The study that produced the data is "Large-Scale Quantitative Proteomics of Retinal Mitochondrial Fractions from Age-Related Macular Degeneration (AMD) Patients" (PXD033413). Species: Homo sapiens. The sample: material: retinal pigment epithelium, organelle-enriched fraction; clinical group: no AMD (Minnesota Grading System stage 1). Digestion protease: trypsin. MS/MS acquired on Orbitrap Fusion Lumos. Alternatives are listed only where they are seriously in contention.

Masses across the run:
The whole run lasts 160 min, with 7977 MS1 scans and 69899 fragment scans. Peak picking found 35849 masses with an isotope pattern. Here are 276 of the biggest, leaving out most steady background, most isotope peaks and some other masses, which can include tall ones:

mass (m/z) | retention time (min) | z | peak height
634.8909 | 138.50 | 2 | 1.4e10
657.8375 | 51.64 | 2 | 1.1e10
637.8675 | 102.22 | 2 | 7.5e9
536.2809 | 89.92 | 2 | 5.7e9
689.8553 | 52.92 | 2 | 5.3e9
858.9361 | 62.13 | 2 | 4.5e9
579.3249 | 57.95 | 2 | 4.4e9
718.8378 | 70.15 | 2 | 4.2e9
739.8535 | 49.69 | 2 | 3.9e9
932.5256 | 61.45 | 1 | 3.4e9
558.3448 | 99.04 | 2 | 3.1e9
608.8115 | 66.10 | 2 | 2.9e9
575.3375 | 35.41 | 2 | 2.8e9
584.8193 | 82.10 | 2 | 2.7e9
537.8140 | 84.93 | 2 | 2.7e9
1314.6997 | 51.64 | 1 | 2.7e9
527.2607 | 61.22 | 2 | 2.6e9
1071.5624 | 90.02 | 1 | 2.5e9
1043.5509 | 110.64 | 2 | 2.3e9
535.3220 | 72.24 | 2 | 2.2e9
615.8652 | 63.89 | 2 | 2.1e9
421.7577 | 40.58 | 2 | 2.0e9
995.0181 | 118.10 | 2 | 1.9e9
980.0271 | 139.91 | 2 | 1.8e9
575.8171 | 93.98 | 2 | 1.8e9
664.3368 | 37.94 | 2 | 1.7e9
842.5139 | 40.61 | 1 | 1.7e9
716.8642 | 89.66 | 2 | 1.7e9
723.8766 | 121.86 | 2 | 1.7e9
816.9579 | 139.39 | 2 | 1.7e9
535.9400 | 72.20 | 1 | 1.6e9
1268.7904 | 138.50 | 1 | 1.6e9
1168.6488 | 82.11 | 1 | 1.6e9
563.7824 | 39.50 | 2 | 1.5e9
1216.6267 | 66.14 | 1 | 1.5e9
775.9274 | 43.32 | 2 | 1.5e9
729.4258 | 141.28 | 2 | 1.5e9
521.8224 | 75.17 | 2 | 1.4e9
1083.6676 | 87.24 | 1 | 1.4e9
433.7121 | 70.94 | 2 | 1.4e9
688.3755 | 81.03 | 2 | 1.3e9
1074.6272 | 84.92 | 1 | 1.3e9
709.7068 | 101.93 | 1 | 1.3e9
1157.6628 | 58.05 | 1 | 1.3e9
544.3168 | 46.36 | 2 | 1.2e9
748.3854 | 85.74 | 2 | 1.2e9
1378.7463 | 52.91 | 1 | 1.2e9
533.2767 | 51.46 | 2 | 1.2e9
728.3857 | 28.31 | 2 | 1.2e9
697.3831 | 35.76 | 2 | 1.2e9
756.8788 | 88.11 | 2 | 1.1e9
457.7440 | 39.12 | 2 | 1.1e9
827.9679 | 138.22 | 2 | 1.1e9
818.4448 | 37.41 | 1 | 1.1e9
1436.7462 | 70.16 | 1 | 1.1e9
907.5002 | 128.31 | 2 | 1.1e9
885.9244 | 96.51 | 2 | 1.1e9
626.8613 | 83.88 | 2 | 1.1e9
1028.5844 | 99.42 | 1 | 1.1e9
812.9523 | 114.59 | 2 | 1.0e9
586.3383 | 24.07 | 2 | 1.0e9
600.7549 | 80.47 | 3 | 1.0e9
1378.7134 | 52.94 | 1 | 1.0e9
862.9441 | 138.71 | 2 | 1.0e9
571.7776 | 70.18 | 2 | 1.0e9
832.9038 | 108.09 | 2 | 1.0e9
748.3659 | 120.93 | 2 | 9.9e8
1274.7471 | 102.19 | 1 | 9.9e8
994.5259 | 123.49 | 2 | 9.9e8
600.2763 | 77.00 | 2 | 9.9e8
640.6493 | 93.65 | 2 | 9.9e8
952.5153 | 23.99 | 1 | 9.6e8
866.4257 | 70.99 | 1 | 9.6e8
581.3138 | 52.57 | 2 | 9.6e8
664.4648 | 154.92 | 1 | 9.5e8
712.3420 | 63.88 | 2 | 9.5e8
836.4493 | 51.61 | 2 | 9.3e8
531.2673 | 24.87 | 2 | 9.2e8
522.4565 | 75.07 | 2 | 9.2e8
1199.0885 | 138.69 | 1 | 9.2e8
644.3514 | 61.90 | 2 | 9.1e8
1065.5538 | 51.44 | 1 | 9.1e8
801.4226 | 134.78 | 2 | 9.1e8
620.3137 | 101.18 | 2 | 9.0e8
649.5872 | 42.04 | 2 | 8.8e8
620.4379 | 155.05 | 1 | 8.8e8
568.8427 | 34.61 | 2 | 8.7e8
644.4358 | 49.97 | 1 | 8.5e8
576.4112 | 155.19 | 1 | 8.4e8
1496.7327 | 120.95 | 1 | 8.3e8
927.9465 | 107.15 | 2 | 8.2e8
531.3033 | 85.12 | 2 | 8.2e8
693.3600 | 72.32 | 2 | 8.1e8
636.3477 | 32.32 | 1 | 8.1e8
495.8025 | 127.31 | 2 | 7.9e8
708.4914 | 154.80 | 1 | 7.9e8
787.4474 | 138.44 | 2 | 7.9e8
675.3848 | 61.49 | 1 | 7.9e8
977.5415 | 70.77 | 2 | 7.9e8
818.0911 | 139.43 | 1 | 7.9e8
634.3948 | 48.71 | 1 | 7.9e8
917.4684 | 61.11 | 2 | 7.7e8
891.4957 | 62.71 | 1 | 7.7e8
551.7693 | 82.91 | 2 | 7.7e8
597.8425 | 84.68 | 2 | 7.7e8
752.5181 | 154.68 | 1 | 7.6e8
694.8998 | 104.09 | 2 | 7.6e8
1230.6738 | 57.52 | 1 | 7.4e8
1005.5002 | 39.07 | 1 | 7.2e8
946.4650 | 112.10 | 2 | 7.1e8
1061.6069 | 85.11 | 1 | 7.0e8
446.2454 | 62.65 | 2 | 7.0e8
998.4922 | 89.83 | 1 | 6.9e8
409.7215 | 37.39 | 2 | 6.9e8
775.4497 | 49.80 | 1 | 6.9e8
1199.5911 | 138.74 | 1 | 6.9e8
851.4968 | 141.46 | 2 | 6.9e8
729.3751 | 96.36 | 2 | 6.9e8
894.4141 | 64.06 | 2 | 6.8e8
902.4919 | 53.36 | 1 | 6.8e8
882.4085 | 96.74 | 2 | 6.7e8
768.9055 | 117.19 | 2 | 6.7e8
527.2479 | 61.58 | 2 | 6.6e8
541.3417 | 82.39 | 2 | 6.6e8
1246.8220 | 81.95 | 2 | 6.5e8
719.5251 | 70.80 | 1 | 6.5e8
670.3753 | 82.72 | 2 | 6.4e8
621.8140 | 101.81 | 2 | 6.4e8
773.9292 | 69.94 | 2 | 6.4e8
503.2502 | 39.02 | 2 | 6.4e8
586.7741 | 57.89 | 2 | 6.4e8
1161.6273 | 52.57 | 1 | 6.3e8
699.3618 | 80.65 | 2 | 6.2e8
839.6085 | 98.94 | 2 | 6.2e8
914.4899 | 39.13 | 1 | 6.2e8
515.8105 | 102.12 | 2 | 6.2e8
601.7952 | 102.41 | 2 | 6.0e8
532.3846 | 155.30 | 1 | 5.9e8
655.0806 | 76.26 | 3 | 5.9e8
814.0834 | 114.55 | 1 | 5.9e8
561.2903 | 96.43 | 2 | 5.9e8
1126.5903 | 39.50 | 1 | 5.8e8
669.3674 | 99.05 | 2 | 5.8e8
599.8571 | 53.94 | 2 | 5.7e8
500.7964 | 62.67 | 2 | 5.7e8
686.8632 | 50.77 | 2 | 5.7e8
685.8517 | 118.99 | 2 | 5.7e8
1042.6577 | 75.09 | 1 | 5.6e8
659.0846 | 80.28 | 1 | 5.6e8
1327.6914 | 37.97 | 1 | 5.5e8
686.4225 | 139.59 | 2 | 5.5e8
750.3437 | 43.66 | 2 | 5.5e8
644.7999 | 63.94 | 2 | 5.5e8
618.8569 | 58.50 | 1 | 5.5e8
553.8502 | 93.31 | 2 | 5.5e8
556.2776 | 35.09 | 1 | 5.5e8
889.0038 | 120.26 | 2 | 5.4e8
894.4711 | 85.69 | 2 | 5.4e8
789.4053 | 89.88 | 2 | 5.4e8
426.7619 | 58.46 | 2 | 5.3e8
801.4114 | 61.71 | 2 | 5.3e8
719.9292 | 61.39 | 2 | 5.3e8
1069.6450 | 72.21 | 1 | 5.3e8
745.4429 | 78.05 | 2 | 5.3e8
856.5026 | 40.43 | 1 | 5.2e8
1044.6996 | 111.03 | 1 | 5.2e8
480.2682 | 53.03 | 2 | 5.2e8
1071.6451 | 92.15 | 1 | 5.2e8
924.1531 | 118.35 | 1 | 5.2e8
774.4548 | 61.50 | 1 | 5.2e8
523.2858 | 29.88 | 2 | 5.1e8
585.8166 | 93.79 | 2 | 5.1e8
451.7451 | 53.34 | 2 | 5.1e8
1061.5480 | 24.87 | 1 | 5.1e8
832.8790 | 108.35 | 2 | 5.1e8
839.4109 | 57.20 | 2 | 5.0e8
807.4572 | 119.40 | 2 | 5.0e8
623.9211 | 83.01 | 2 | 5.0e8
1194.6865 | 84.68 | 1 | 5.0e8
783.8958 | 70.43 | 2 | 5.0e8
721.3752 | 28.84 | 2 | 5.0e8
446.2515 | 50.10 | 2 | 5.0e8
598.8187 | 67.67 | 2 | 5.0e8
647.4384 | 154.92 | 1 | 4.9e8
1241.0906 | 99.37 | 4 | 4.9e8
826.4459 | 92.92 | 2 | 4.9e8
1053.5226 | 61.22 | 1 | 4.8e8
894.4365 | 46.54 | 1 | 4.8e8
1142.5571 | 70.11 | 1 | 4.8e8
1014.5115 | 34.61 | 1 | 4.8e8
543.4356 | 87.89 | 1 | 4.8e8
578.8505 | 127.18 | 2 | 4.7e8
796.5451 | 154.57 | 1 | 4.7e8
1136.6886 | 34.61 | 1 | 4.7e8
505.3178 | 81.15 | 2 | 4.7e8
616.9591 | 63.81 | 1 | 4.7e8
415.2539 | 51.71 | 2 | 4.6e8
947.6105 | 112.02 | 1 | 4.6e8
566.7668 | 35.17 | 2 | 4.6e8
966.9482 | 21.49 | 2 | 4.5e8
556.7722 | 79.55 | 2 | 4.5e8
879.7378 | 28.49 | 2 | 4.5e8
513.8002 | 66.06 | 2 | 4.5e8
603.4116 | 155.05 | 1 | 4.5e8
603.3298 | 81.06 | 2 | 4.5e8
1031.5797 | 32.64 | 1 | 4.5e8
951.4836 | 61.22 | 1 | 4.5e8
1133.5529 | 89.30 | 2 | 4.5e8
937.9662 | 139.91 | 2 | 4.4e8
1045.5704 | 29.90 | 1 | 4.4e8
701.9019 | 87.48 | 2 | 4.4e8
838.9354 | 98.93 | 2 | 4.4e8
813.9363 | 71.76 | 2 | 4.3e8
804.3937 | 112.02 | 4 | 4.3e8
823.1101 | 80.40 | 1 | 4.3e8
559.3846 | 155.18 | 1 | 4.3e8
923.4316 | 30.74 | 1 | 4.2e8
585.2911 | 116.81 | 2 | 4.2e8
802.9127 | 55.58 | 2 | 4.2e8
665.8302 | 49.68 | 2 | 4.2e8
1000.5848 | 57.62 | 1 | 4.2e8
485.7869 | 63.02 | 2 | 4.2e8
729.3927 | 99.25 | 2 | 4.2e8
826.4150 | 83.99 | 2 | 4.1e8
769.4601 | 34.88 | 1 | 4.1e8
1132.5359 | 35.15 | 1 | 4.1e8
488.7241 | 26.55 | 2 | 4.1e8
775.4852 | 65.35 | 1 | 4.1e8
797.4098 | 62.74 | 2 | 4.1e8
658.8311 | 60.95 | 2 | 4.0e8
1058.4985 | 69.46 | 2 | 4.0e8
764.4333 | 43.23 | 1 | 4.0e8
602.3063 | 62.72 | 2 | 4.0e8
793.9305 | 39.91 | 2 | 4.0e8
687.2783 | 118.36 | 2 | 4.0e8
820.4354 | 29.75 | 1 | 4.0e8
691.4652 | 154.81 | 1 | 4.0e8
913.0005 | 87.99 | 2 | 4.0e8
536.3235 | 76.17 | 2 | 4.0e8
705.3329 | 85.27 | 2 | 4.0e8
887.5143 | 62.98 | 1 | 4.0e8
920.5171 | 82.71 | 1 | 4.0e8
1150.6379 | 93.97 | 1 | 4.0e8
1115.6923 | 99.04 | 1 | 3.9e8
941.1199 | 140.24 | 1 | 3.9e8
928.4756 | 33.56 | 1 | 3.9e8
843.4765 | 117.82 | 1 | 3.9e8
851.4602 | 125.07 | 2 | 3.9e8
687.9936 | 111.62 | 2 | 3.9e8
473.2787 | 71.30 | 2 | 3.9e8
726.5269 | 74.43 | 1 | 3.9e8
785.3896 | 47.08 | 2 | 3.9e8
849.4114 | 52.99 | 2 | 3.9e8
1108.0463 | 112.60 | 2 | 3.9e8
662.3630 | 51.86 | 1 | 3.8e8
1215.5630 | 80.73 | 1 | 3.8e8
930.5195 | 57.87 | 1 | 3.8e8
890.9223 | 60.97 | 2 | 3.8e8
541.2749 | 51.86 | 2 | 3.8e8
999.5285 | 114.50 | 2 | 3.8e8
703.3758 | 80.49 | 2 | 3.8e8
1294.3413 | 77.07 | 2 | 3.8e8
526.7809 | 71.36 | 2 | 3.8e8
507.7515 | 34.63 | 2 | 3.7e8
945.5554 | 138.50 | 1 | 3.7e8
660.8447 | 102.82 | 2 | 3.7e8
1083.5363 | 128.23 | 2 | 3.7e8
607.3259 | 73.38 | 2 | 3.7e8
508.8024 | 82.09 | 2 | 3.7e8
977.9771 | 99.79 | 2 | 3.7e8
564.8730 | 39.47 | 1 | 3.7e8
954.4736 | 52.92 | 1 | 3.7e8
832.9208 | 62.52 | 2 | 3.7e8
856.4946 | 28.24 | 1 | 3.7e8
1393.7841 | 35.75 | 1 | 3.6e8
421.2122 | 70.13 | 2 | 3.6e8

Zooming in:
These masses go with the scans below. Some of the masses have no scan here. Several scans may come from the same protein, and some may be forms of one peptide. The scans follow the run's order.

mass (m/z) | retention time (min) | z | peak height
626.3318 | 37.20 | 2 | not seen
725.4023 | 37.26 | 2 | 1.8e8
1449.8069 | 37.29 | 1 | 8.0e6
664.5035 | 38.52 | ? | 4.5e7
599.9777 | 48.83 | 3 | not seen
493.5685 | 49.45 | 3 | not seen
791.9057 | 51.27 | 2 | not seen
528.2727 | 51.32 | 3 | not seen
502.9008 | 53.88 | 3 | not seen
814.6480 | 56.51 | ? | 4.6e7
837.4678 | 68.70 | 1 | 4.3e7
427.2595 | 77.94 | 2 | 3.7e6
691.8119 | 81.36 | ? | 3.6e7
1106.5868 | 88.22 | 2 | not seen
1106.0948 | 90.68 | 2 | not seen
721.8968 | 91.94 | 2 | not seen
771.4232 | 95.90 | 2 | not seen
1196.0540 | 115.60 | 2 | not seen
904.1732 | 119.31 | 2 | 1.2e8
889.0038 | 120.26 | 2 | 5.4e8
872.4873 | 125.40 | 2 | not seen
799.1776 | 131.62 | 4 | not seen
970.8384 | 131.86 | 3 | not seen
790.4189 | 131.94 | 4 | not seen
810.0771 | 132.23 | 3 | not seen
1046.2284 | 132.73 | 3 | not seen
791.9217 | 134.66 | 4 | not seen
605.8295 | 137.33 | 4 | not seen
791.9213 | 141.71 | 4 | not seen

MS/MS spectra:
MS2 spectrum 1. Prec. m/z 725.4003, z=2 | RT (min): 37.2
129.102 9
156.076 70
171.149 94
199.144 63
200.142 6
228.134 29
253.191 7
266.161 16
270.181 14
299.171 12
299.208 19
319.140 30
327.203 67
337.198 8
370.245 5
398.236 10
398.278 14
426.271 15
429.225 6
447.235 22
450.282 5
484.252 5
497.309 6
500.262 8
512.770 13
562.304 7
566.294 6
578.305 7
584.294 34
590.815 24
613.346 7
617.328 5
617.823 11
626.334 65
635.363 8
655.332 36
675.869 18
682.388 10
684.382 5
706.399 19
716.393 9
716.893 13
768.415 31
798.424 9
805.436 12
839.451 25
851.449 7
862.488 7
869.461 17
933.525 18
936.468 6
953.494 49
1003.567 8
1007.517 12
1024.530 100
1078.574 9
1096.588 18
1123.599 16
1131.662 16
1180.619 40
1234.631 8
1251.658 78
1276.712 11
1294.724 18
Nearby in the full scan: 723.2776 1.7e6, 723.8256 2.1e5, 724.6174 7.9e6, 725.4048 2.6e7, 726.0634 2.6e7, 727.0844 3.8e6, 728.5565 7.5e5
Rank 1: VVAGVANALAHKYH - very high, 99%
Protein: Hemoglobin subunit beta (HBB, P68871) (or a close relative)
Ions assigned:
y1	156.076
y2	319.140
y3	447.235
y4	584.294
y5	655.332
y6	768.415
y7	839.451
y8	953.494
y9	1024.530
y9++	512.770
y10	1123.599
y10++	562.304
y11	1180.619
y11++	590.815
y12	1251.658
y12++	626.334
y13++	675.869
b2	199.144
b3	270.181
b4	327.203
b5	426.271
b6	497.309
b8	682.388
b11	1003.567
b12	1131.662
b13	1294.724
y3-H2O	429.225
y8-NH3	936.468
y12-NH3	1234.631
y12-NH3++	617.823
b13-H2O	1276.712
a2	171.149
a4	299.208
a5	398.278
parent-H2O++	716.393
parent-NH3++	716.893
int(VAG)	228.134
int(HK)	266.161
int(NAL)	299.171
int(AHK)	337.198
int(LAHK)	450.282
int(AHKY)	500.262

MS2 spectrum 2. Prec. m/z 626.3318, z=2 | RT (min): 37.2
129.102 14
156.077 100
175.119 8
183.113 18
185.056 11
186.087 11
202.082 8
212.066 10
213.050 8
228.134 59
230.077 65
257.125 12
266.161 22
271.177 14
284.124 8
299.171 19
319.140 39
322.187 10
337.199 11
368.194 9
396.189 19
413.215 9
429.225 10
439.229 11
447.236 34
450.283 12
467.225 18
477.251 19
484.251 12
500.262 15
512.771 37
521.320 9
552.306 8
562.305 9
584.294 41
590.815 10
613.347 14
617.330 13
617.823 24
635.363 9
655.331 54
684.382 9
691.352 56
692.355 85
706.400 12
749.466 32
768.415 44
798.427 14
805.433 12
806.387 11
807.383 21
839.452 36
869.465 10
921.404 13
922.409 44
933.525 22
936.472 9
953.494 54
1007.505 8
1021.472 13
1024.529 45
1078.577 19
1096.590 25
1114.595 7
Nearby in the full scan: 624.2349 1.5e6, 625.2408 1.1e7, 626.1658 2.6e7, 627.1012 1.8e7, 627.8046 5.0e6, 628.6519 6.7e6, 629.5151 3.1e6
Compared with scan 1, the neutral mass is about 198.14 Da lighter. Shared peaks include scan 1's y5, y6, y7, y8, y9, y9++, y10++ and y11++. Shifted by that mass: that scan's b5 to 228.134 (b3 here), b6 to 299.171 (b4 here), b8 to 484.251 (b6 here), b11 to 805.433 (b9 here), b12 to 933.525 (b10 here).
Rank 1: AGVANALAHKYH - very high, 99%
Protein: Hemoglobin subunit beta (HBB, P68871) (or a close relative)
Ions assigned:
y1	156.077
y2	319.140
y3	447.236
y4	584.294
y5	655.331
y6	768.415
y7	839.452
y8	953.494
y8++	477.251
y9	1024.529
y9++	512.771
y10++	562.305
y11++	590.815
b3	228.134
b4	299.171
b5	413.215
b6	484.251
b9	805.433
b10	933.525
b11	1096.590
y3-H2O	429.225
y8-NH3	936.472
y9-NH3	1007.505
b5-NH3	396.189
b6-NH3	467.225
b11-H2O	1078.577
a4	271.177
parent-H2O++	617.330
parent-NH3++	617.823
int(AN)	186.087
int(ANA)	257.125
int(HK)	266.161
int(LAH)	322.187
int(AHK)	337.199
int(LAHK)	450.283
int(AHKY)	500.262

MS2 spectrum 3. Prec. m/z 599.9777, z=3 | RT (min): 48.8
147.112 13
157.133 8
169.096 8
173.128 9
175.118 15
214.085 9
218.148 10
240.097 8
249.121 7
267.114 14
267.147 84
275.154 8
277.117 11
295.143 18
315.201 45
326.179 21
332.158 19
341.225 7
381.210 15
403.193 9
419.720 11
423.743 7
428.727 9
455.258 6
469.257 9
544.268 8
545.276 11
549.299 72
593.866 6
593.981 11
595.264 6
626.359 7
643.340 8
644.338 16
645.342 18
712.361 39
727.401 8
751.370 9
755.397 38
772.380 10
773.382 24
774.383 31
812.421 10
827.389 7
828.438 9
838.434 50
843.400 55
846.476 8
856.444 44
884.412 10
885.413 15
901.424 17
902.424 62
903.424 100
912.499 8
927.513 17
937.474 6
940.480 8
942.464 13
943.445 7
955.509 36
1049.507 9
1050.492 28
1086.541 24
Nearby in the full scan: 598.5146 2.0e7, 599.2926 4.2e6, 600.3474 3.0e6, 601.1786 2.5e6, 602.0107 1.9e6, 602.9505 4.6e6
Rank 1: AIRPTSETVMYPAYAK - very high, 99%
Protein: Bifunctional glutamate/proline--tRNA ligase (EPRS1, P07814)
Ions assigned:
y1	147.112
y2	218.148
y3	381.210
y5	549.299
y5++	275.154
y6	712.361
y7	843.400
y8	942.464
b3	341.225
b6	626.359
b7	755.397
b8	856.444
b8++	428.727
b9	955.509
b10	1086.541
b8-H2O	838.434
b8-H2O++	419.720
b9-H2O++	469.257
a2	157.133
a7	727.401
a9	927.513
int(YPA)	332.158
int(PAYA)	403.193

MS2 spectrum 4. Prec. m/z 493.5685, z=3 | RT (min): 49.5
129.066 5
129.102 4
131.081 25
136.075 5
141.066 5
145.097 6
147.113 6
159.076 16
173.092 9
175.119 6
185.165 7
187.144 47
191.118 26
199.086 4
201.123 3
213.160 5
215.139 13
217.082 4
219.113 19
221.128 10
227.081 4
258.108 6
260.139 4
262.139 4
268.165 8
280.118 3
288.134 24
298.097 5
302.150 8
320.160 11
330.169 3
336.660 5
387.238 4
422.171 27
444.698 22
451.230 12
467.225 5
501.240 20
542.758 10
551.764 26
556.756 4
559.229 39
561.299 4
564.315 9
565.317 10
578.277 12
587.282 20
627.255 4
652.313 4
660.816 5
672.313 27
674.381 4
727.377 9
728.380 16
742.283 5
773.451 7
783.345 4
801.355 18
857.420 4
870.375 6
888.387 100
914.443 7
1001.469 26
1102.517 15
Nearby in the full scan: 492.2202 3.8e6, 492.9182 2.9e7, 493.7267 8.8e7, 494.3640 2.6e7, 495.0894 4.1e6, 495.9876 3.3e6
Rank 1: GTFATLSELHC(+57.02)DK - very high, 99%
Protein: Hemoglobin subunit beta (HBB, P68871) (or a close relative)
Ions assigned:
y1	147.113
y2	262.139
y3	422.171
y4	559.229
y4++	280.118
y5	672.313
y5++	336.660
y6	801.355
y7	888.387
y7++	444.698
y8	1001.469
y8++	501.240
y9	1102.517
y9++	551.764
y10++	587.282
y11++	660.816
b2	159.076
y1-H2O	129.102
y6-H2O	783.345
y7-H2O	870.375
y9-H2O++	542.758
y10-H2O++	578.277
b2-H2O	141.066
b3-H2O	288.134
a2	131.081
int(AT-CO)	145.097
int(AT)	173.092
int(TL-CO)	187.144
int(FA-CO)	191.118
int(LS)	201.123
int(TL)	215.139
int(SE)	217.082
int(FA)	219.113
int(HC(+57.02))	298.097
int(TFA-H2O)	302.150
int(TFA)	320.160
int(LSE)	330.169
int(SELH)	467.225
Probable second peptide in the scan: AGEYIFER, 2+, precursor 492.74. Ions: b2 129.066, y1 175.119, b3 258.108, y3 451.230, y4 564.315, y5 727.377

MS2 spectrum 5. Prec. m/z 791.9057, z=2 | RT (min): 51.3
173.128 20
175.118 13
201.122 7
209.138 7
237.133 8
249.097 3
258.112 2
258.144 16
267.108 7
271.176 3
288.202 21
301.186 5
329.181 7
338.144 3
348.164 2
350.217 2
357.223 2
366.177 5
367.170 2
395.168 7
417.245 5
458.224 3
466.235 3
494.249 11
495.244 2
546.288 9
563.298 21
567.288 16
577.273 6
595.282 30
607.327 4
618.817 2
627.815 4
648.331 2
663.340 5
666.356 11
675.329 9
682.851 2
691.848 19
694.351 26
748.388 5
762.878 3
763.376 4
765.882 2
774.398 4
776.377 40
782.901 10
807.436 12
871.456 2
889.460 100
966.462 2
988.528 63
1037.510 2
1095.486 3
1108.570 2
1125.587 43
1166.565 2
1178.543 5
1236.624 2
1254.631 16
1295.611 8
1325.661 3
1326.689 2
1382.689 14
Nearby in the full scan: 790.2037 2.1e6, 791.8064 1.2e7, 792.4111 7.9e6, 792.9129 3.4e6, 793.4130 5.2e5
Rank 1: SLGAEHVITEEELR - very high, 99%
Protein: Enoyl-[acyl-carrier-protein] reductase, mitochondrial (MECR, Q9BV79)
Ions assigned:
y1	175.118
y2	288.202
y3	417.245
y4	546.288
y5	675.329
y6	776.377
y7	889.460
y8	988.528
y9	1125.587
y9++	563.298
y10	1254.631
y10++	627.815
y11	1325.661
y11++	663.340
y12	1382.689
y12++	691.848
y13++	748.388
b2	201.122
b3	258.144
b4	329.181
b5	458.224
b6	595.282
b7	694.351
b8	807.436
b11	1166.565
b12	1295.611
y2-NH3	271.176
y7-H2O	871.456
y9-NH3	1108.570
y10-H2O	1236.624
y10-H2O++	618.817
b6-H2O	577.273
a2	173.128
a4	301.186
a6	567.288
a7	666.356
parent-H2O++	782.901
int(HV-CO)	209.138
int(HV)	237.133
int(EH-H2O)	249.097
int(EH)	267.108
int(AEH)	338.144
int(EHV-H2O)	348.164
int(HVI)	350.217
int(EHV)	366.177
int(GAEH)	395.168

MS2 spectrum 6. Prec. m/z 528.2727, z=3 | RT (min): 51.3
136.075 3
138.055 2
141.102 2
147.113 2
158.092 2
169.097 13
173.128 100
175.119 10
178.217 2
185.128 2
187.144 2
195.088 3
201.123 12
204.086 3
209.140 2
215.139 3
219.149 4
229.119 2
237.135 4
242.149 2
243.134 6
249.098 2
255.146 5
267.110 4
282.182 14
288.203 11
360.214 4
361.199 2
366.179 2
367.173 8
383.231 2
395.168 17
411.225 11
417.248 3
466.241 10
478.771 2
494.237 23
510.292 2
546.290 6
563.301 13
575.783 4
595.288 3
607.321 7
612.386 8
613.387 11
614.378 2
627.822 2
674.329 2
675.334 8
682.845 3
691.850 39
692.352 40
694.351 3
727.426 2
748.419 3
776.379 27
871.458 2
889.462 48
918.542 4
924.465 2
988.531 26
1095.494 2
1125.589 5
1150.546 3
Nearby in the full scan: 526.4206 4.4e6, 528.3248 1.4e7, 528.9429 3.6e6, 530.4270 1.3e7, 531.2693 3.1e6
The same neutral mass as scan 5, in a different charge state and at about the same time. The peaks in common include scan 5's y5, y6, y7, y8, y9, y9++, y10++ and y12++.
Rank 1: SLGAEHVITEEELR - very high, 99%
Protein: Enoyl-[acyl-carrier-protein] reductase, mitochondrial (MECR, Q9BV79)
Ions assigned:
y1	175.119
y2	288.203
y3	417.248
y4	546.290
y5	675.334
y6	776.379
y7	889.462
y8	988.531
y9	1125.589
y9++	563.301
y10++	627.822
y12++	691.850
b2	201.123
b6	595.288
b7	694.351
y1-NH3	158.092
y7-H2O	871.458
y12-H2O++	682.845
a2	173.128
int(IT-CO)	187.144
int(HV-CO)	209.140
int(IT)	215.139
int(HV)	237.135
int(LGA)	242.149
int(EL)	243.134
int(EH-H2O)	249.098
int(EH)	267.110
int(EHV)	366.179
int(GAEH)	395.168
y12++ isotope	692.352

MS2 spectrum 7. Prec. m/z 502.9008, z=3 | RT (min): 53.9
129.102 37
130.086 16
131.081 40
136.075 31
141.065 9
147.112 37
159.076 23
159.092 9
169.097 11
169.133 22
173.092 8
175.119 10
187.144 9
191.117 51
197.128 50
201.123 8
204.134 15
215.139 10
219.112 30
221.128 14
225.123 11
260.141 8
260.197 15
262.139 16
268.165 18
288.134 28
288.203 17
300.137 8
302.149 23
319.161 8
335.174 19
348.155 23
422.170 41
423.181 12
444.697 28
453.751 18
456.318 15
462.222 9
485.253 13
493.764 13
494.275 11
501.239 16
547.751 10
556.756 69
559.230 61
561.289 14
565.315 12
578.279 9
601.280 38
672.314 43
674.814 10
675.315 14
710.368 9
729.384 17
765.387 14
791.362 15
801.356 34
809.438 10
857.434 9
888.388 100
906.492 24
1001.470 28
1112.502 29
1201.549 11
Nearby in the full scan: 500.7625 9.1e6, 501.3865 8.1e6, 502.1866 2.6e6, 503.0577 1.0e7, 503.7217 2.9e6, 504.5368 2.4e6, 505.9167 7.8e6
Relative to scan 4, the neutral mass is about 28.00 Da heavier. Recurring here: scan 4's y3, y4, y5, y6, y7, y7++, y8 and y8++. Shifted by that mass, divided by the ion's charge: that scan's y10++ to 601.280, y11++ to 674.814.
Rank 1: GTFAT(+27.99)LSELHC(+57.02)DK - high, 90%
Protein: Hemoglobin subunit beta (HBB, P68871) (or a close relative)
Ions assigned:
y1	147.112
y2	262.139
y3	422.170
y4	559.230
y5	672.314
y6	801.356
y7	888.388
y7++	444.697
y8	1001.470
y8++	501.239
y10	1201.549
y10++	601.280
y11++	674.814
b2	159.076
y1-H2O	129.102
y1-NH3	130.086
y9-H2O	1112.502
y9-H2O++	556.756
b2-H2O	141.065
b3-H2O	288.134
a2	131.081
int(FA-CO)	191.117
int(LS)	201.123
int(FA)	219.112
int(FAT(+27.99))	348.155
y11++ isotope	675.315

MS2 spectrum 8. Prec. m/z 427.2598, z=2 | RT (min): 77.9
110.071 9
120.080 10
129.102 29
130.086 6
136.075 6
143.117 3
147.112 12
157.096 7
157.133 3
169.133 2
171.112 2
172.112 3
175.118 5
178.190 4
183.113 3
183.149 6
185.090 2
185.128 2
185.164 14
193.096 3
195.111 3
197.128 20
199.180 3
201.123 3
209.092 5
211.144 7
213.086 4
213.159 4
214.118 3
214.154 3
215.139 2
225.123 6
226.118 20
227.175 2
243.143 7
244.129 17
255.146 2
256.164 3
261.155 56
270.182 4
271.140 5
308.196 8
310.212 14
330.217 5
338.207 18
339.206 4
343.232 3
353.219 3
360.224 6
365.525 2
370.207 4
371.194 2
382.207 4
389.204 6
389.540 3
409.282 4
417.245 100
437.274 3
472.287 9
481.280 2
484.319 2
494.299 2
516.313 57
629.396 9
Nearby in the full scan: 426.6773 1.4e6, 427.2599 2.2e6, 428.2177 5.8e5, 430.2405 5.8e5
Rank 1: (-17.03)-QLIVGVNK - very high, 98%
Protein: Elongation factor 1-alpha 1 (EEF1A1, P68104) (or a close relative)
Ions assigned:
y1	147.112
y2	261.155
y3	360.224
y4	417.245
y5	516.313
y6	629.396
b2	225.123
b3	338.207
b4	437.274
b5	494.299
y1-H2O	129.102
y1-NH3	130.086
y2-H2O	243.143
y2-NH3	244.129
a2	197.128
a3	310.212
a4	409.282
int(VG)	157.096
int(IV-CO)	185.164
int(LI-CO)	199.180
int(IV)	213.159
int(VN)	214.118
int(LI)	227.175
int(VGV)	256.164
int(IVG)	270.182
int(GVN)	271.140
int(VGVN)	370.207

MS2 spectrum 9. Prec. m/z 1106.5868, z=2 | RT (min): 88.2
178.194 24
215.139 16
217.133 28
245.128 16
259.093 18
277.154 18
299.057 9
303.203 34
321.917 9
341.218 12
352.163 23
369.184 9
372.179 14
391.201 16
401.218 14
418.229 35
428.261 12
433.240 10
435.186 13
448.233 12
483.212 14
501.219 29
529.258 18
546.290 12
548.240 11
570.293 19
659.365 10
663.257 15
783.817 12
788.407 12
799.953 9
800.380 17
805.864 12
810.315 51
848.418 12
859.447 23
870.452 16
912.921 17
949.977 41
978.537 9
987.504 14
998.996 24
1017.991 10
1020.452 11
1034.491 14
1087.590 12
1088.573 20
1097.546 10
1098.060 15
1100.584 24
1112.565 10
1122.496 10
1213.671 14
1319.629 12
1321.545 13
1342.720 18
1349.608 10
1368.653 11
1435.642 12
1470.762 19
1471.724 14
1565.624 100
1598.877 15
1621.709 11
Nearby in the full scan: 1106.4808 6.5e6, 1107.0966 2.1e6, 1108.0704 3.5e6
Rank 1: EIEELKQELIQAEIQN(+0.98)GVK - very high, 98%
Protein: Aminoacyl tRNA synthase complex-interacting multifunctional protein 1 (AIMP1, Q12904)
Ions assigned:
y3	303.203
y4	418.229
y5	546.290
y6	659.365
y7	788.407
y8	859.447
y9	987.504
y10	1100.584
y11	1213.671
y12	1342.720
y13	1470.762
y14	1598.877
y14++	799.953
b3	372.179
b4	501.219
b7	870.452
b9	1112.565
y5-NH3	529.258
b4-H2O	483.212
a2	215.139
parent-NH3++	1098.060

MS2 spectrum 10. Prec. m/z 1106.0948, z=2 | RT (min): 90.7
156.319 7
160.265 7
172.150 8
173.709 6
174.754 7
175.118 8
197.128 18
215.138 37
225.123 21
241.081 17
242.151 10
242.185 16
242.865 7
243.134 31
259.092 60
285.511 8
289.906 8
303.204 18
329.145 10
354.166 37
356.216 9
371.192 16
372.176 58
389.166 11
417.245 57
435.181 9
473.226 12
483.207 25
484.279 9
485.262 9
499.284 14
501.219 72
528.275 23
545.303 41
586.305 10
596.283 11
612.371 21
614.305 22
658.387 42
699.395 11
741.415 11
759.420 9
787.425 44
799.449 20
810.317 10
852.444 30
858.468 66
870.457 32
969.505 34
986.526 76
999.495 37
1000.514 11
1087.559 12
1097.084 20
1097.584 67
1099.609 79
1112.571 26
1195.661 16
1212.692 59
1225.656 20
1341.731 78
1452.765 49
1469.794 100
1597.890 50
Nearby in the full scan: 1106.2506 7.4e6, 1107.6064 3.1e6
Relative to scan 9, the neutral mass is about 0.98 Da lighter. Shared peaks include that scan's b3, b4, b7 and y3. Moved by the same mass: scan 9's y4 to 417.245, y5 to 545.303, y6 to 658.387, y7 to 787.425, y8 to 858.468.
Rank 1: EIEELKQELIQAEIQNGVK - very high, 99%
Protein: Aminoacyl tRNA synthase complex-interacting multifunctional protein 1 (AIMP1, Q12904)
Ions assigned:
y3	303.204
y4	417.245
y5	545.303
y6	658.387
y7	787.425
y8	858.468
y9	986.526
y10	1099.609
y11	1212.692
y12	1341.731
y13	1469.794
y14	1597.890
y14++	799.449
b2	243.134
b3	372.176
b4	501.219
b5	614.305
b7	870.457
b8	999.495
b10	1225.656
y5-NH3	528.275
y9-NH3	969.505
y11-NH3	1195.661
y13-NH3	1452.765
b2-H2O	225.123
b3-H2O	354.166
b4-H2O	483.207
b7-H2O	852.444
a2	215.138
a4	473.226
a5	586.305
parent-H2O++	1097.084
parent-NH3++	1097.584
int(EE-H2O)	241.081
int(IQ)	242.151
int(LK)	242.185
int(EE)	259.092
int(QAE)	329.145
int(ELI)	356.216
int(QEL)	371.192
int(QELI)	484.279
int(IEEL)	485.262
int(ELKQ)	499.284

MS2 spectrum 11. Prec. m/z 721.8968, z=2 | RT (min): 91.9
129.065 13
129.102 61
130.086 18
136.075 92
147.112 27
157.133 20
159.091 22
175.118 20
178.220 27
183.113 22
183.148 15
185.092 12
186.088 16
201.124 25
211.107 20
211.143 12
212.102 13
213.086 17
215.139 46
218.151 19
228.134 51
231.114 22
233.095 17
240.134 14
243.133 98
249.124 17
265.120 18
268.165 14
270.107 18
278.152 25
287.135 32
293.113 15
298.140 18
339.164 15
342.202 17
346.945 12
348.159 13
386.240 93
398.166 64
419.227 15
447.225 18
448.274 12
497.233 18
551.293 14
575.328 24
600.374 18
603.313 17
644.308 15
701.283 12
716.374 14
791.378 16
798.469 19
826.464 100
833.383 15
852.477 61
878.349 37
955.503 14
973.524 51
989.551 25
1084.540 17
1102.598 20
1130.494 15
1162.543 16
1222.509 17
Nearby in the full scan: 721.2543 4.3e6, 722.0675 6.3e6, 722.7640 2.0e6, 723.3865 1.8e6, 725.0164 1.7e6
Rank 1: IEVQFPETLPAAK - very high, 99%
Protein: Contactin-3 (CNTN3, Q9P232)
Ions assigned:
y1	147.112
y2	218.151
y4	386.240
y6	600.374
y8	826.464
y9	973.524
y10++	551.293
b2	243.133
b3	342.202
y1-H2O	129.102
y1-NH3	130.086
y2-NH3	201.124
a2	215.139
int(PAA)	240.134

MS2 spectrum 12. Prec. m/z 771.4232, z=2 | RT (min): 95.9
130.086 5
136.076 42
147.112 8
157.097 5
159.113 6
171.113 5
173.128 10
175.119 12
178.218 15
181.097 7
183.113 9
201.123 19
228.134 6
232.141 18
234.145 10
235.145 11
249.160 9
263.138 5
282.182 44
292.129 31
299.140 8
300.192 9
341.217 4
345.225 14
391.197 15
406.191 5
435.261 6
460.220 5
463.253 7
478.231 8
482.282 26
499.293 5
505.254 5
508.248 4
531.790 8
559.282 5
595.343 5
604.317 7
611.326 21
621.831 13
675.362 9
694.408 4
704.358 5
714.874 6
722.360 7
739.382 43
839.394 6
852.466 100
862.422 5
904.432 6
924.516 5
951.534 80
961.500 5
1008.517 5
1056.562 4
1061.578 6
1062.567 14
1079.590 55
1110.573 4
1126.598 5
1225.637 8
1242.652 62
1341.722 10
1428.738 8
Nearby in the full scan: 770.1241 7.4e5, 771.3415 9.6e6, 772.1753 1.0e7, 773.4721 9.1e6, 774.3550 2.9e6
Rank 1: ISVYQVLQEHLGR - very high, 99%
Protein: Bone morphogenetic protein 7 (BMP7, P18075)
Ions assigned:
y1	175.119
y2	232.141
y3	345.225
y4	482.282
y5	611.326
y6	739.382
y7	852.466
y8	951.534
y9	1079.590
y10	1242.652
y10++	621.831
y11	1341.722
y12	1428.738
y12++	714.874
b2	201.123
b3	300.192
b4	463.253
y6-NH3	722.360
y9-H2O	1061.578
y9-NH3	1062.567
y9-NH3++	531.790
y10-NH3	1225.637
b2-H2O	183.113
b3-H2O	282.182
b12-H2O++	675.362
a2	173.128
a4	435.261
int(LG)	171.113
int(QV)	228.134
int(VY-CO)	235.145
int(VY)	263.138
int(YQ)	292.129
int(QVL)	341.217
int(VYQ)	391.197
int(SVYQ)	478.231
int(LQEH)	508.248
immonium Y	136.076

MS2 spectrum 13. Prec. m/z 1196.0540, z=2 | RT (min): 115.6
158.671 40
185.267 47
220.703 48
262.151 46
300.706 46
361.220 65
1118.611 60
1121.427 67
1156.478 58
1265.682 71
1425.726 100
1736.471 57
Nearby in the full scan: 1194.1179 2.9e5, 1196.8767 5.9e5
Rank 1: NWDTGTYQC(+57.02)FATNSLGTIVSR - high, 90%
Protein: Contactin-3 (CNTN3, Q9P232)
Ions assigned:
y2	262.151
y3	361.220
y11	1118.611
y12	1265.682
y13	1425.726

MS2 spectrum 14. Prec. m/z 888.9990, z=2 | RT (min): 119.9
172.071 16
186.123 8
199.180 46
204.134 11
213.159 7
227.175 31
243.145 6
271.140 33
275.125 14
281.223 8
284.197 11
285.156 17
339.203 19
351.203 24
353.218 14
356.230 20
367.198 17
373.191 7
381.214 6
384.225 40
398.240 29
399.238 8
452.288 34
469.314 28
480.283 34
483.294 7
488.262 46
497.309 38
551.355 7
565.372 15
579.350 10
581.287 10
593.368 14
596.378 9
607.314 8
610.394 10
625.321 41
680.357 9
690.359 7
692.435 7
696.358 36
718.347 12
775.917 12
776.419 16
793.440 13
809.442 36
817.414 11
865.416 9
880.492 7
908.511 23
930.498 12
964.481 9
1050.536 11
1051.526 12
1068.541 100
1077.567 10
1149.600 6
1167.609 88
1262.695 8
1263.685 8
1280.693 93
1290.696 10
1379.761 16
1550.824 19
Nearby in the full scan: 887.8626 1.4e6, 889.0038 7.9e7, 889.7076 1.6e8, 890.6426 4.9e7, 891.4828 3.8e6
Rank 1: LLGNVLVC(+57.02)VLAHHFGK - very high, 99%
Protein: Hemoglobin subunit beta (HBB, P68871) (or a close relative)
Ions assigned:
y2	204.134
y3	351.203
y4	488.262
y5	625.321
y6	696.358
y7	809.442
y8	908.511
y9	1068.541
y10	1167.609
y11	1280.693
y12	1379.761
y14	1550.824
y14++	775.917
b2	227.175
b3	284.197
b4	398.240
b5	497.309
b6	610.394
y2-H2O	186.123
b4-NH3	381.214
b5-NH3	480.283
b6-NH3	593.368
b7-NH3	692.435
a2	199.180
a5	469.314
parent-NH3++	880.492
int(GN)	172.071
int(VL)	213.159
int(GNV)	271.140
int(HH)	275.125
int(LGN)	285.156
int(LVC(+57.02))	373.191
int(LGNV)	384.225
y14++ isotope	776.419

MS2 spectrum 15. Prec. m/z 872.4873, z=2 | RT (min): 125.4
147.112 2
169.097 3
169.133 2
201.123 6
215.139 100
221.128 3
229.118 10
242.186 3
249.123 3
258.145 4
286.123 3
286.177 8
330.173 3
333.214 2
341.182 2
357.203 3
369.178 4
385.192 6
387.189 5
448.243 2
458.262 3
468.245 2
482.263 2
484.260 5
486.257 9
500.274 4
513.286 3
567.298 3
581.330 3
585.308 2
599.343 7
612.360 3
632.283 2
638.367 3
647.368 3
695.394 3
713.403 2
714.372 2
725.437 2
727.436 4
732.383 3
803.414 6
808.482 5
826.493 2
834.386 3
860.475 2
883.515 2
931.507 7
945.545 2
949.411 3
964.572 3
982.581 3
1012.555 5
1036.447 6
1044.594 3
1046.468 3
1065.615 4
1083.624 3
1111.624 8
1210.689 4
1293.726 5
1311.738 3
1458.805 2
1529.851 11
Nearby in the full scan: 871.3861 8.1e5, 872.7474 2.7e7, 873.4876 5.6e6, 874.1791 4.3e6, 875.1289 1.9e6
Rank 1: VETGVLKPGMVVTFAPV - very high, 99%
Protein: Elongation factor 1-alpha 1 (EEF1A1, P68104) (or a close relative)
Ions assigned:
y2	215.139
y3	286.177
b2	229.118
b4	387.189
b5	486.257
b6	599.343
b7	727.436
b10	1012.555
b11	1111.624
b12	1210.689
b13	1311.738
b14	1458.805
b15	1529.851
b4-H2O	369.178
b5-H2O	468.245
b6-H2O	581.330
b13-H2O	1293.726
b13-H2O++	647.368
a2	201.123
a5	458.262
a11	1083.624
int(AP)	169.097
int(TF-CO)	221.128
int(LK)	242.186
int(TF)	249.123
int(TGV)	258.145
int(PGM)	286.123
int(PGMV)	385.192
int(PGMVV)	484.260
int(PGMVVT)	585.308

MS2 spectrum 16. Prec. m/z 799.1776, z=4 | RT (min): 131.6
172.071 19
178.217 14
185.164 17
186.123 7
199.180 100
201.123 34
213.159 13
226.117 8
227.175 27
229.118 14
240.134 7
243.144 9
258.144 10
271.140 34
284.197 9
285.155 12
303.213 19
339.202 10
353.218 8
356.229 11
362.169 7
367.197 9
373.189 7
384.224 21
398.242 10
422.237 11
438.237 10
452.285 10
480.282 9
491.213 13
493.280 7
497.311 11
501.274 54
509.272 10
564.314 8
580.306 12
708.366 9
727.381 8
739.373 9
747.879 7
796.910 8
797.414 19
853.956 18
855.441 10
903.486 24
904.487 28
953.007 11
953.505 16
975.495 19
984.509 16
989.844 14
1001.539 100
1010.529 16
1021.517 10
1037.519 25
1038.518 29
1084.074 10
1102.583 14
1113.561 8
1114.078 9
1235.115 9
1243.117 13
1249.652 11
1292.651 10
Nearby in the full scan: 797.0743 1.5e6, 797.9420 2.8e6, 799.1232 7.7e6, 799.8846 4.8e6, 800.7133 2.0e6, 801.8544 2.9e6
Rank 1: LLGNVLVC(+57.02)VLAH(+57.02)HFGKEFTPPVQAAYQK - very low, 30% / LLGNVLVC(+57.02)VLAHH(+57.02)FGKEFTPPVQAAYQK - very low, 30% / LLGNVLVC(+57.02)VLAHHFGK(+57.02)EFTPPVQAAYQK - very low, 10%
Protein: Hemoglobin subunit beta (HBB, P68871) (or a close relative), if the peptide is right
Ions assigned (top candidate):
y3	438.237
y4	509.272
y5	580.306
y6	708.366
y8	904.487
y9	1001.539
y9++	501.274
y10	1102.583
y11	1249.652
y17++	1021.517
y19++	1113.561
y21++	1243.117
y22++	1292.651
y26+++	989.844
b2	227.175
b3	284.197
b4	398.242
b5	497.311
y2-NH3	258.144
y9-NH3	984.509
b5-NH3	480.282
a2	199.180
int(GN)	172.071
int(VL-CO)	185.164
int(GK)	186.123
int(VL)	213.159
int(GNV)	271.140
int(LGN)	285.155
int(LVC(+57.02))	373.189
int(LGNV)	384.224
int(PPVQ)	422.237
int(PPVQAA)	564.314

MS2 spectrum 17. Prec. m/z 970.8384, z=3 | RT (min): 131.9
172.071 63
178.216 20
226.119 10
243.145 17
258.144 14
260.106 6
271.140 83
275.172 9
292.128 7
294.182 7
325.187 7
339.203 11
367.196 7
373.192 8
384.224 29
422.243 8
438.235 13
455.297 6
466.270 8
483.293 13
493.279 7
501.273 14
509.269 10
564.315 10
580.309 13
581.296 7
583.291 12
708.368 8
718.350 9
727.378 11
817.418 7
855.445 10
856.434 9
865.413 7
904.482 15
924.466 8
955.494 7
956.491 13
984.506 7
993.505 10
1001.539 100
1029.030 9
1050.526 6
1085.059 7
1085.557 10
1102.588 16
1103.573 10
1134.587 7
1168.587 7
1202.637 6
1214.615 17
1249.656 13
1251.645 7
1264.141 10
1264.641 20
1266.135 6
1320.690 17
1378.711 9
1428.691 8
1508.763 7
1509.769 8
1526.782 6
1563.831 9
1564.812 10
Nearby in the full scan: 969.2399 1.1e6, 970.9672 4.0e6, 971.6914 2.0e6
Rank 1: GNVLVC(+57.02)VLAHHFGKEFTPPVQAAYQK - very high, 99%
Protein: Hemoglobin subunit beta (HBB, P68871) (or a close relative)
Ions assigned:
y2	275.172
y3	438.235
y4	509.269
y5	580.309
y6	708.368
y8	904.482
y9	1001.539
y9++	501.273
y10	1102.588
y11	1249.656
y12	1378.711
y14	1563.831
y16++	924.466
y19++	1085.059
y20++	1134.587
y21++	1214.615
y22++	1264.141
y23++	1320.690
b2	172.071
b3	271.140
b4	384.224
b5	483.293
b17++	955.494
y2-NH3	258.144
y9-NH3	984.506
y10-NH3	1085.557
b4-NH3	367.196
b5-NH3	466.270
a3	243.145
a5	455.297
int(VC(+57.02))	260.106
int(YQ)	292.128
int(PPV)	294.182
int(PVQ)	325.187
int(LVC(+57.02))	373.192
int(PPVQA)	493.279
int(PPVQAA)	564.315
y22++ isotope	1264.641

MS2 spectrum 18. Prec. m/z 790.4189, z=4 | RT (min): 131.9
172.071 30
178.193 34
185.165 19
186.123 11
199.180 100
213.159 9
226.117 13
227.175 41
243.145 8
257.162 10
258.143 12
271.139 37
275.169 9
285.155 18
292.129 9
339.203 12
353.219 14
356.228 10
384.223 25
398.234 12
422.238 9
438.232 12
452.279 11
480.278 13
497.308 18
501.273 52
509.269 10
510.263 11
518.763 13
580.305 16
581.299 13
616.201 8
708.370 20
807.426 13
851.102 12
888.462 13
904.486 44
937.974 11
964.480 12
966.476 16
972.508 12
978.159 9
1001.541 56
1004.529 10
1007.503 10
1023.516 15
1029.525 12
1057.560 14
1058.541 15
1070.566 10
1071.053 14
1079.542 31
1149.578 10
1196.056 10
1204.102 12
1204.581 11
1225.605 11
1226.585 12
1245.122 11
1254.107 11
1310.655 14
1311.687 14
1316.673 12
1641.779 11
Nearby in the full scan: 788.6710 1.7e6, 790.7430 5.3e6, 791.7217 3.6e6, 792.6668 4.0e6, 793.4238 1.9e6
Rank 1: LLGNVLVC(+57.02)VLAHHFGKEFTPPVQAAYQK + a sodium ion in place of a proton (+21.982 Da) (site open) - low, 40%
Protein: Hemoglobin subunit beta (HBB, P68871) (or a close relative), if the peptide is right
Ions assigned:
y2	275.169
y3	438.232
y4	509.269
y5	580.305
y6	708.370
y7	807.426
y8	904.486
y9	1001.541
y9++	501.273
y13+++	510.263
y21++	1225.605
y26+++	978.159
b2	227.175
b4	398.234
b5	497.308
y2-H2O	257.162
y2-NH3	258.143
b5-NH3	480.278
b19-H2O++	1070.566
b19-NH3++	1071.053
b24-H2O++	1316.673
a2	199.180
int(GN)	172.071
int(VL-CO)	185.165
int(GK)	186.123
int(VL)	213.159
int(GNV)	271.139
int(LGN)	285.155
int(YQ)	292.129
int(LGNV)	384.223
int(PPVQ)	422.238

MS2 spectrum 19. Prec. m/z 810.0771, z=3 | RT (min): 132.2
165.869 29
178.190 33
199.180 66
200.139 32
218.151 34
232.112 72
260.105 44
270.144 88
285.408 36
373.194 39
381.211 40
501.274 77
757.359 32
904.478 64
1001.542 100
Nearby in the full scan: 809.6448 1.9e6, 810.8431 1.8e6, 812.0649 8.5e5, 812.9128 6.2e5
Relative to scan 17, the neutral mass is about 482.28 Da lighter. Recurring here: scan 17's y8, y9 and y9++.
Rank 1: C(+57.02)VLAHHFGKEFTPPVQAAYQK - low, 60%
Protein: Hemoglobin subunit beta (HBB, P68871) (or a close relative), if the peptide is right
Ions assigned:
y8	904.478
y9	1001.542
y9++	501.274
b2	260.105
b3	373.194
a2	232.112

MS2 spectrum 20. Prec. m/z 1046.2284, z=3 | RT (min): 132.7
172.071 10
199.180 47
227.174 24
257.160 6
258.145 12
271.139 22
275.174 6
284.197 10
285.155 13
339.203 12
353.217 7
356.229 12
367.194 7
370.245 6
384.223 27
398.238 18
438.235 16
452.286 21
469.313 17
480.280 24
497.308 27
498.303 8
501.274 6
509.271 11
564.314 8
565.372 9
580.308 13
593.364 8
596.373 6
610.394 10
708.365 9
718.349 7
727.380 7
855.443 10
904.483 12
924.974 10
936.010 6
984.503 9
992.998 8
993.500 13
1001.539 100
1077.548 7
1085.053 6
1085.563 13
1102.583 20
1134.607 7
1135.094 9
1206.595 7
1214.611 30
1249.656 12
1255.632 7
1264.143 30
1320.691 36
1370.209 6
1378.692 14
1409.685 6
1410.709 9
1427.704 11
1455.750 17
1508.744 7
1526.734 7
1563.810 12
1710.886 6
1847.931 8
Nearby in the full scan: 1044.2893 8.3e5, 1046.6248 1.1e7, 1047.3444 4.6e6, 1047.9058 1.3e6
Relative to scan 17, this peptide measures about 226.17 Da heavier. Shared peaks include scan 17's y11, y12, y14, y19++, y20++, y21++, y22++ and y23++. Shifted by that mass: that scan's b2 to 398.238 (b4 here), b3 to 497.308 (b5 here), b4 to 610.394 (b6 here).
Rank 1: LLGNVLVC(+57.02)VLAHHFGKEFTPPVQAAYQK - very high, 99%
Protein: Hemoglobin subunit beta (HBB, P68871) (or a close relative)
Ions assigned:
y2	275.174
y3	438.235
y4	509.271
y5	580.308
y6	708.365
y8	904.483
y9	1001.539
y9++	501.274
y10	1102.583
y11	1249.656
y12	1378.692
y14	1563.810
y15	1710.886
y16	1847.931
y17++	992.998
y19++	1085.053
y20++	1134.607
y21++	1214.611
y22++	1264.143
y23++	1320.691
y24++	1370.209
y26++	1455.750
b2	227.174
b3	284.197
b4	398.238
b5	497.308
b6	610.394
y2-H2O	257.160
y2-NH3	258.145
y9-NH3	984.503
y10-NH3	1085.563
y22-NH3++	1255.632
b5-NH3	480.280
b6-NH3	593.364
b17-NH3++	936.010
a2	199.180
a4	370.245
a5	469.313
int(GN)	172.071
int(GNV)	271.139
int(LGN)	285.155
int(LGNV)	384.223
int(PPVQAA)	564.314
y17++ isotope	993.500

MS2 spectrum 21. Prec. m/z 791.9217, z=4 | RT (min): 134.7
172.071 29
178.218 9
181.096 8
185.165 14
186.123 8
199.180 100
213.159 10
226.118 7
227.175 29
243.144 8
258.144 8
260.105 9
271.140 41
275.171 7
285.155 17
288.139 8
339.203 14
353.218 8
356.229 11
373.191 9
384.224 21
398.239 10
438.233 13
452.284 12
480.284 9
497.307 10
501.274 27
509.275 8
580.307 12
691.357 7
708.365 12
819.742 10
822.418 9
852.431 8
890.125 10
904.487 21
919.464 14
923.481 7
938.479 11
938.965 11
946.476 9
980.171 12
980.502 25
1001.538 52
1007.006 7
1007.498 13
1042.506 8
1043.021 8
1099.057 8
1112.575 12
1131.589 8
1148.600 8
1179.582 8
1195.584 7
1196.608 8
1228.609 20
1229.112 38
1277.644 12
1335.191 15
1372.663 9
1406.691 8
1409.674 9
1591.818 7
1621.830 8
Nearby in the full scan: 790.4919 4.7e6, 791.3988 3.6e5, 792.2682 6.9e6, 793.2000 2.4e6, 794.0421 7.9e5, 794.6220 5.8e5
Against scan 20, the neutral mass is about 27.99 Da heavier. Recurring here: that scan's y2, y3, y4, y5, y6, y8, y9 and y9++. Shifted by that mass, divided by the ion's charge: that scan's y11 to 1277.644, y12 to 1406.691, y14 to 1591.818, y17++ to 1007.006, y19++ to 1099.057.
Rank 1: LLGNVLVC(+57.02)VLAHHFGKEFT(+27.99)PPVQAAYQK - high, 90%
Protein: Hemoglobin subunit beta (HBB, P68871) (or a close relative)
Ions assigned:
y2	275.171
y3	438.233
y4	509.275
y5	580.307
y6	708.365
y8	904.487
y9	1001.538
y9++	501.274
y11	1277.644
y12	1406.691
y14	1591.818
y16++	938.479
y17++	1007.006
y19++	1099.057
y20++	1148.600
y21++	1228.609
y22+++	852.431
y23+++	890.125
y26+++	980.171
b2	227.175
b4	398.239
b5	497.307
y2-NH3	258.144
y10-H2O	1112.575
b5-NH3	480.284
a2	199.180
int(GN)	172.071
int(VL-CO)	185.165
int(GK)	186.123
int(VL)	213.159
int(VC(+57.02))	260.105
int(GNV)	271.140
int(LGN)	285.155
int(LVC(+57.02))	373.191
int(LGNV)	384.224
y26+++ isotope	980.502
y21++ isotope	1229.112

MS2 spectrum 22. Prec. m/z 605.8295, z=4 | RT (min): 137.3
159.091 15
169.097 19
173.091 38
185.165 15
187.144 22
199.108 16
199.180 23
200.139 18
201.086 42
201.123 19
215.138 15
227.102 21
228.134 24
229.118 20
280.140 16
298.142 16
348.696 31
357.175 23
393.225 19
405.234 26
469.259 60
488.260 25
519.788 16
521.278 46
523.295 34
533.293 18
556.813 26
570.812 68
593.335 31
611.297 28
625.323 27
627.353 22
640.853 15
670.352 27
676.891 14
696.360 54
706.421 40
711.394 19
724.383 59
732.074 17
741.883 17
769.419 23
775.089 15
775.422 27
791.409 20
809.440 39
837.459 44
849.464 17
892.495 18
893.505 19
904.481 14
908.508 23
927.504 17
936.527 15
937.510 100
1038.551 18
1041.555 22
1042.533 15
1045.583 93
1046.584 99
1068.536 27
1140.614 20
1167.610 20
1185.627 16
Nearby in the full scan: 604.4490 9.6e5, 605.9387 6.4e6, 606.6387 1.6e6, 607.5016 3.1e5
Against scan 14, this peptide measures about 643.31 Da heavier. Shared peaks include that scan's y4, y5, y6, y7, y8, y9 and y10. Moved by the same mass: scan 14's b3 to 927.504 (b8 here), b4 to 1041.555 (b9 here), b5 to 1140.614 (b10 here).
Rank 1: PENFRLLGNVLVC(+57.02)VLAHHFGK - very high, 99%
Protein: Hemoglobin subunit beta (HBB, P68871) (or a close relative)
Ions assigned:
y4	488.260
y5	625.323
y6	696.360
y7	809.440
y8	908.508
y9	1068.536
y10	1167.610
y11++	640.853
y19+++	732.074
y20+++	775.089
b2	227.102
b8	927.504
b9	1041.555
b9++	521.278
b10	1140.614
b10++	570.812
b11++	627.353
b12++	676.891
a2	199.108
y20+++ isotope	775.422

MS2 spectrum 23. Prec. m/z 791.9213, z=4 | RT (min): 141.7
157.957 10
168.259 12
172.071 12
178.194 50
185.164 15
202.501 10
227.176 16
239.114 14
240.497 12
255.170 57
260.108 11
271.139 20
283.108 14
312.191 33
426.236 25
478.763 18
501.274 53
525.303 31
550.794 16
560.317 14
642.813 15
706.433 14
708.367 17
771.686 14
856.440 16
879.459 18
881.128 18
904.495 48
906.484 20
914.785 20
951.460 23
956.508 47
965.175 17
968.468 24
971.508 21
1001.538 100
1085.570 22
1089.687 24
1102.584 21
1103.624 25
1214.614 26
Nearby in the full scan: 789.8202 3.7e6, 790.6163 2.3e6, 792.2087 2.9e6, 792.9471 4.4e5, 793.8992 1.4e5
Rank 1: (+27.99)-LLGNVLVC(+57.02)VLAHHFGKEFTPPVQAAYQK - very low, 35%
Protein: Hemoglobin subunit beta (HBB, P68871) (or a close relative), if the peptide is right
Ions assigned:
y6	708.367
y8	904.495
y9	1001.538
y9++	501.274
y10	1102.584
y21++	1214.614
b2	255.170
b3	312.191
b4	426.236
b5	525.303
y10-NH3	1085.570
a2	227.176
int(GN)	172.071
int(VC(+57.02))	260.108
int(GNV)	271.139

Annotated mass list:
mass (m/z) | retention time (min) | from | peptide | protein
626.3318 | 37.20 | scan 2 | AGVANALAHKYH | HBB (or a close relative)
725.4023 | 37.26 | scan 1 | VVAGVANALAHKYH | HBB (or a close relative)
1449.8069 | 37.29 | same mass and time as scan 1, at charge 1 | VVAGVANALAHKYH | HBB (or a close relative)
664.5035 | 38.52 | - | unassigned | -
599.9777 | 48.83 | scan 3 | AIRPTSETVMYPAYAK | EPRS1
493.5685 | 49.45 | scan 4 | GTFATLSELHC(+57.02)DK | HBB (or a close relative)
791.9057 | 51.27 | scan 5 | SLGAEHVITEEELR | MECR
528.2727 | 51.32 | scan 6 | SLGAEHVITEEELR | MECR
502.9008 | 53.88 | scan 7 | GTFAT(+27.99)LSELHC(+57.02)DK | HBB (or a close relative)
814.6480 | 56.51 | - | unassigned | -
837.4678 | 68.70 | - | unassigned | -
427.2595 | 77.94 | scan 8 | (-17.03)-QLIVGVNK | EEF1A1 (or a close relative)
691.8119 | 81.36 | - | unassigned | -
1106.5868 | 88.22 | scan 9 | EIEELKQELIQAEIQN(+0.98)GVK | AIMP1
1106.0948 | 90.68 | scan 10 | EIEELKQELIQAEIQNGVK | AIMP1
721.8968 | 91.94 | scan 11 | IEVQFPETLPAAK | CNTN3
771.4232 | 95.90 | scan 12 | ISVYQVLQEHLGR | BMP7
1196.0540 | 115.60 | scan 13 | NWDTGTYQC(+57.02)FATNSLGTIVSR | CNTN3
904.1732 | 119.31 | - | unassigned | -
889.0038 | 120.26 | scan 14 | LLGNVLVC(+57.02)VLAHHFGK | HBB (or a close relative)
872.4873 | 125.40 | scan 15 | VETGVLKPGMVVTFAPV | EEF1A1 (or a close relative)
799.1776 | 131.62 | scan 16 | LLGNVLVC(+57.02)VLAH(+57.02)HFGKEFTPPVQAAYQK (only a guess) | HBB (or a close relative), if the peptide is right
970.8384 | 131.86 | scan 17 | GNVLVC(+57.02)VLAHHFGKEFTPPVQAAYQK | HBB (or a close relative)
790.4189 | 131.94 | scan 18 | LLGNVLVC(+57.02)VLAHHFGKEFTPPVQAAYQK with a sodium ion in place of a proton (+21.982 Da) (unlocalised) (only a guess) | HBB (or a close relative), if the peptide is right
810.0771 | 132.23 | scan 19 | C(+57.02)VLAHHFGKEFTPPVQAAYQK (uncertain) | HBB (or a close relative), if the peptide is right
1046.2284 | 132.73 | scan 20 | LLGNVLVC(+57.02)VLAHHFGKEFTPPVQAAYQK | HBB (or a close relative)
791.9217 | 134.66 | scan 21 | LLGNVLVC(+57.02)VLAHHFGKEFT(+27.99)PPVQAAYQK | HBB (or a close relative)
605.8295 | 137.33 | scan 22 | PENFRLLGNVLVC(+57.02)VLAHHFGK | HBB (or a close relative)
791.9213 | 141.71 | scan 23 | (+27.99)-LLGNVLVC(+57.02)VLAHHFGKEFTPPVQAAYQK (only a guess) | HBB (or a close relative), if the peptide is right

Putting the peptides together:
- Scans 1, 2, 4, 7, 14, 17, 20, 21 and 22: 7 peptides of Hemoglobin subunit beta (HBB, P68871). These scans cover residues 84-96 and 101-147 of its 147 residues. 2 of the peptides could also come from a close relative. Scans 16, 18, 19 and 23 may belong here too.
- Scans 8 and 15: 2 peptides of Elongation factor 1-alpha 1 (EEF1A1, P68104). These scans cover residues 147-154 and 267-283 of its 462 residues. Each could also come from a close relative.
- Scans 11 and 13: 2 peptides of Contactin-3 (CNTN3, Q9P232). These scans cover residues 92-112 and 229-241 of its 1028 residues.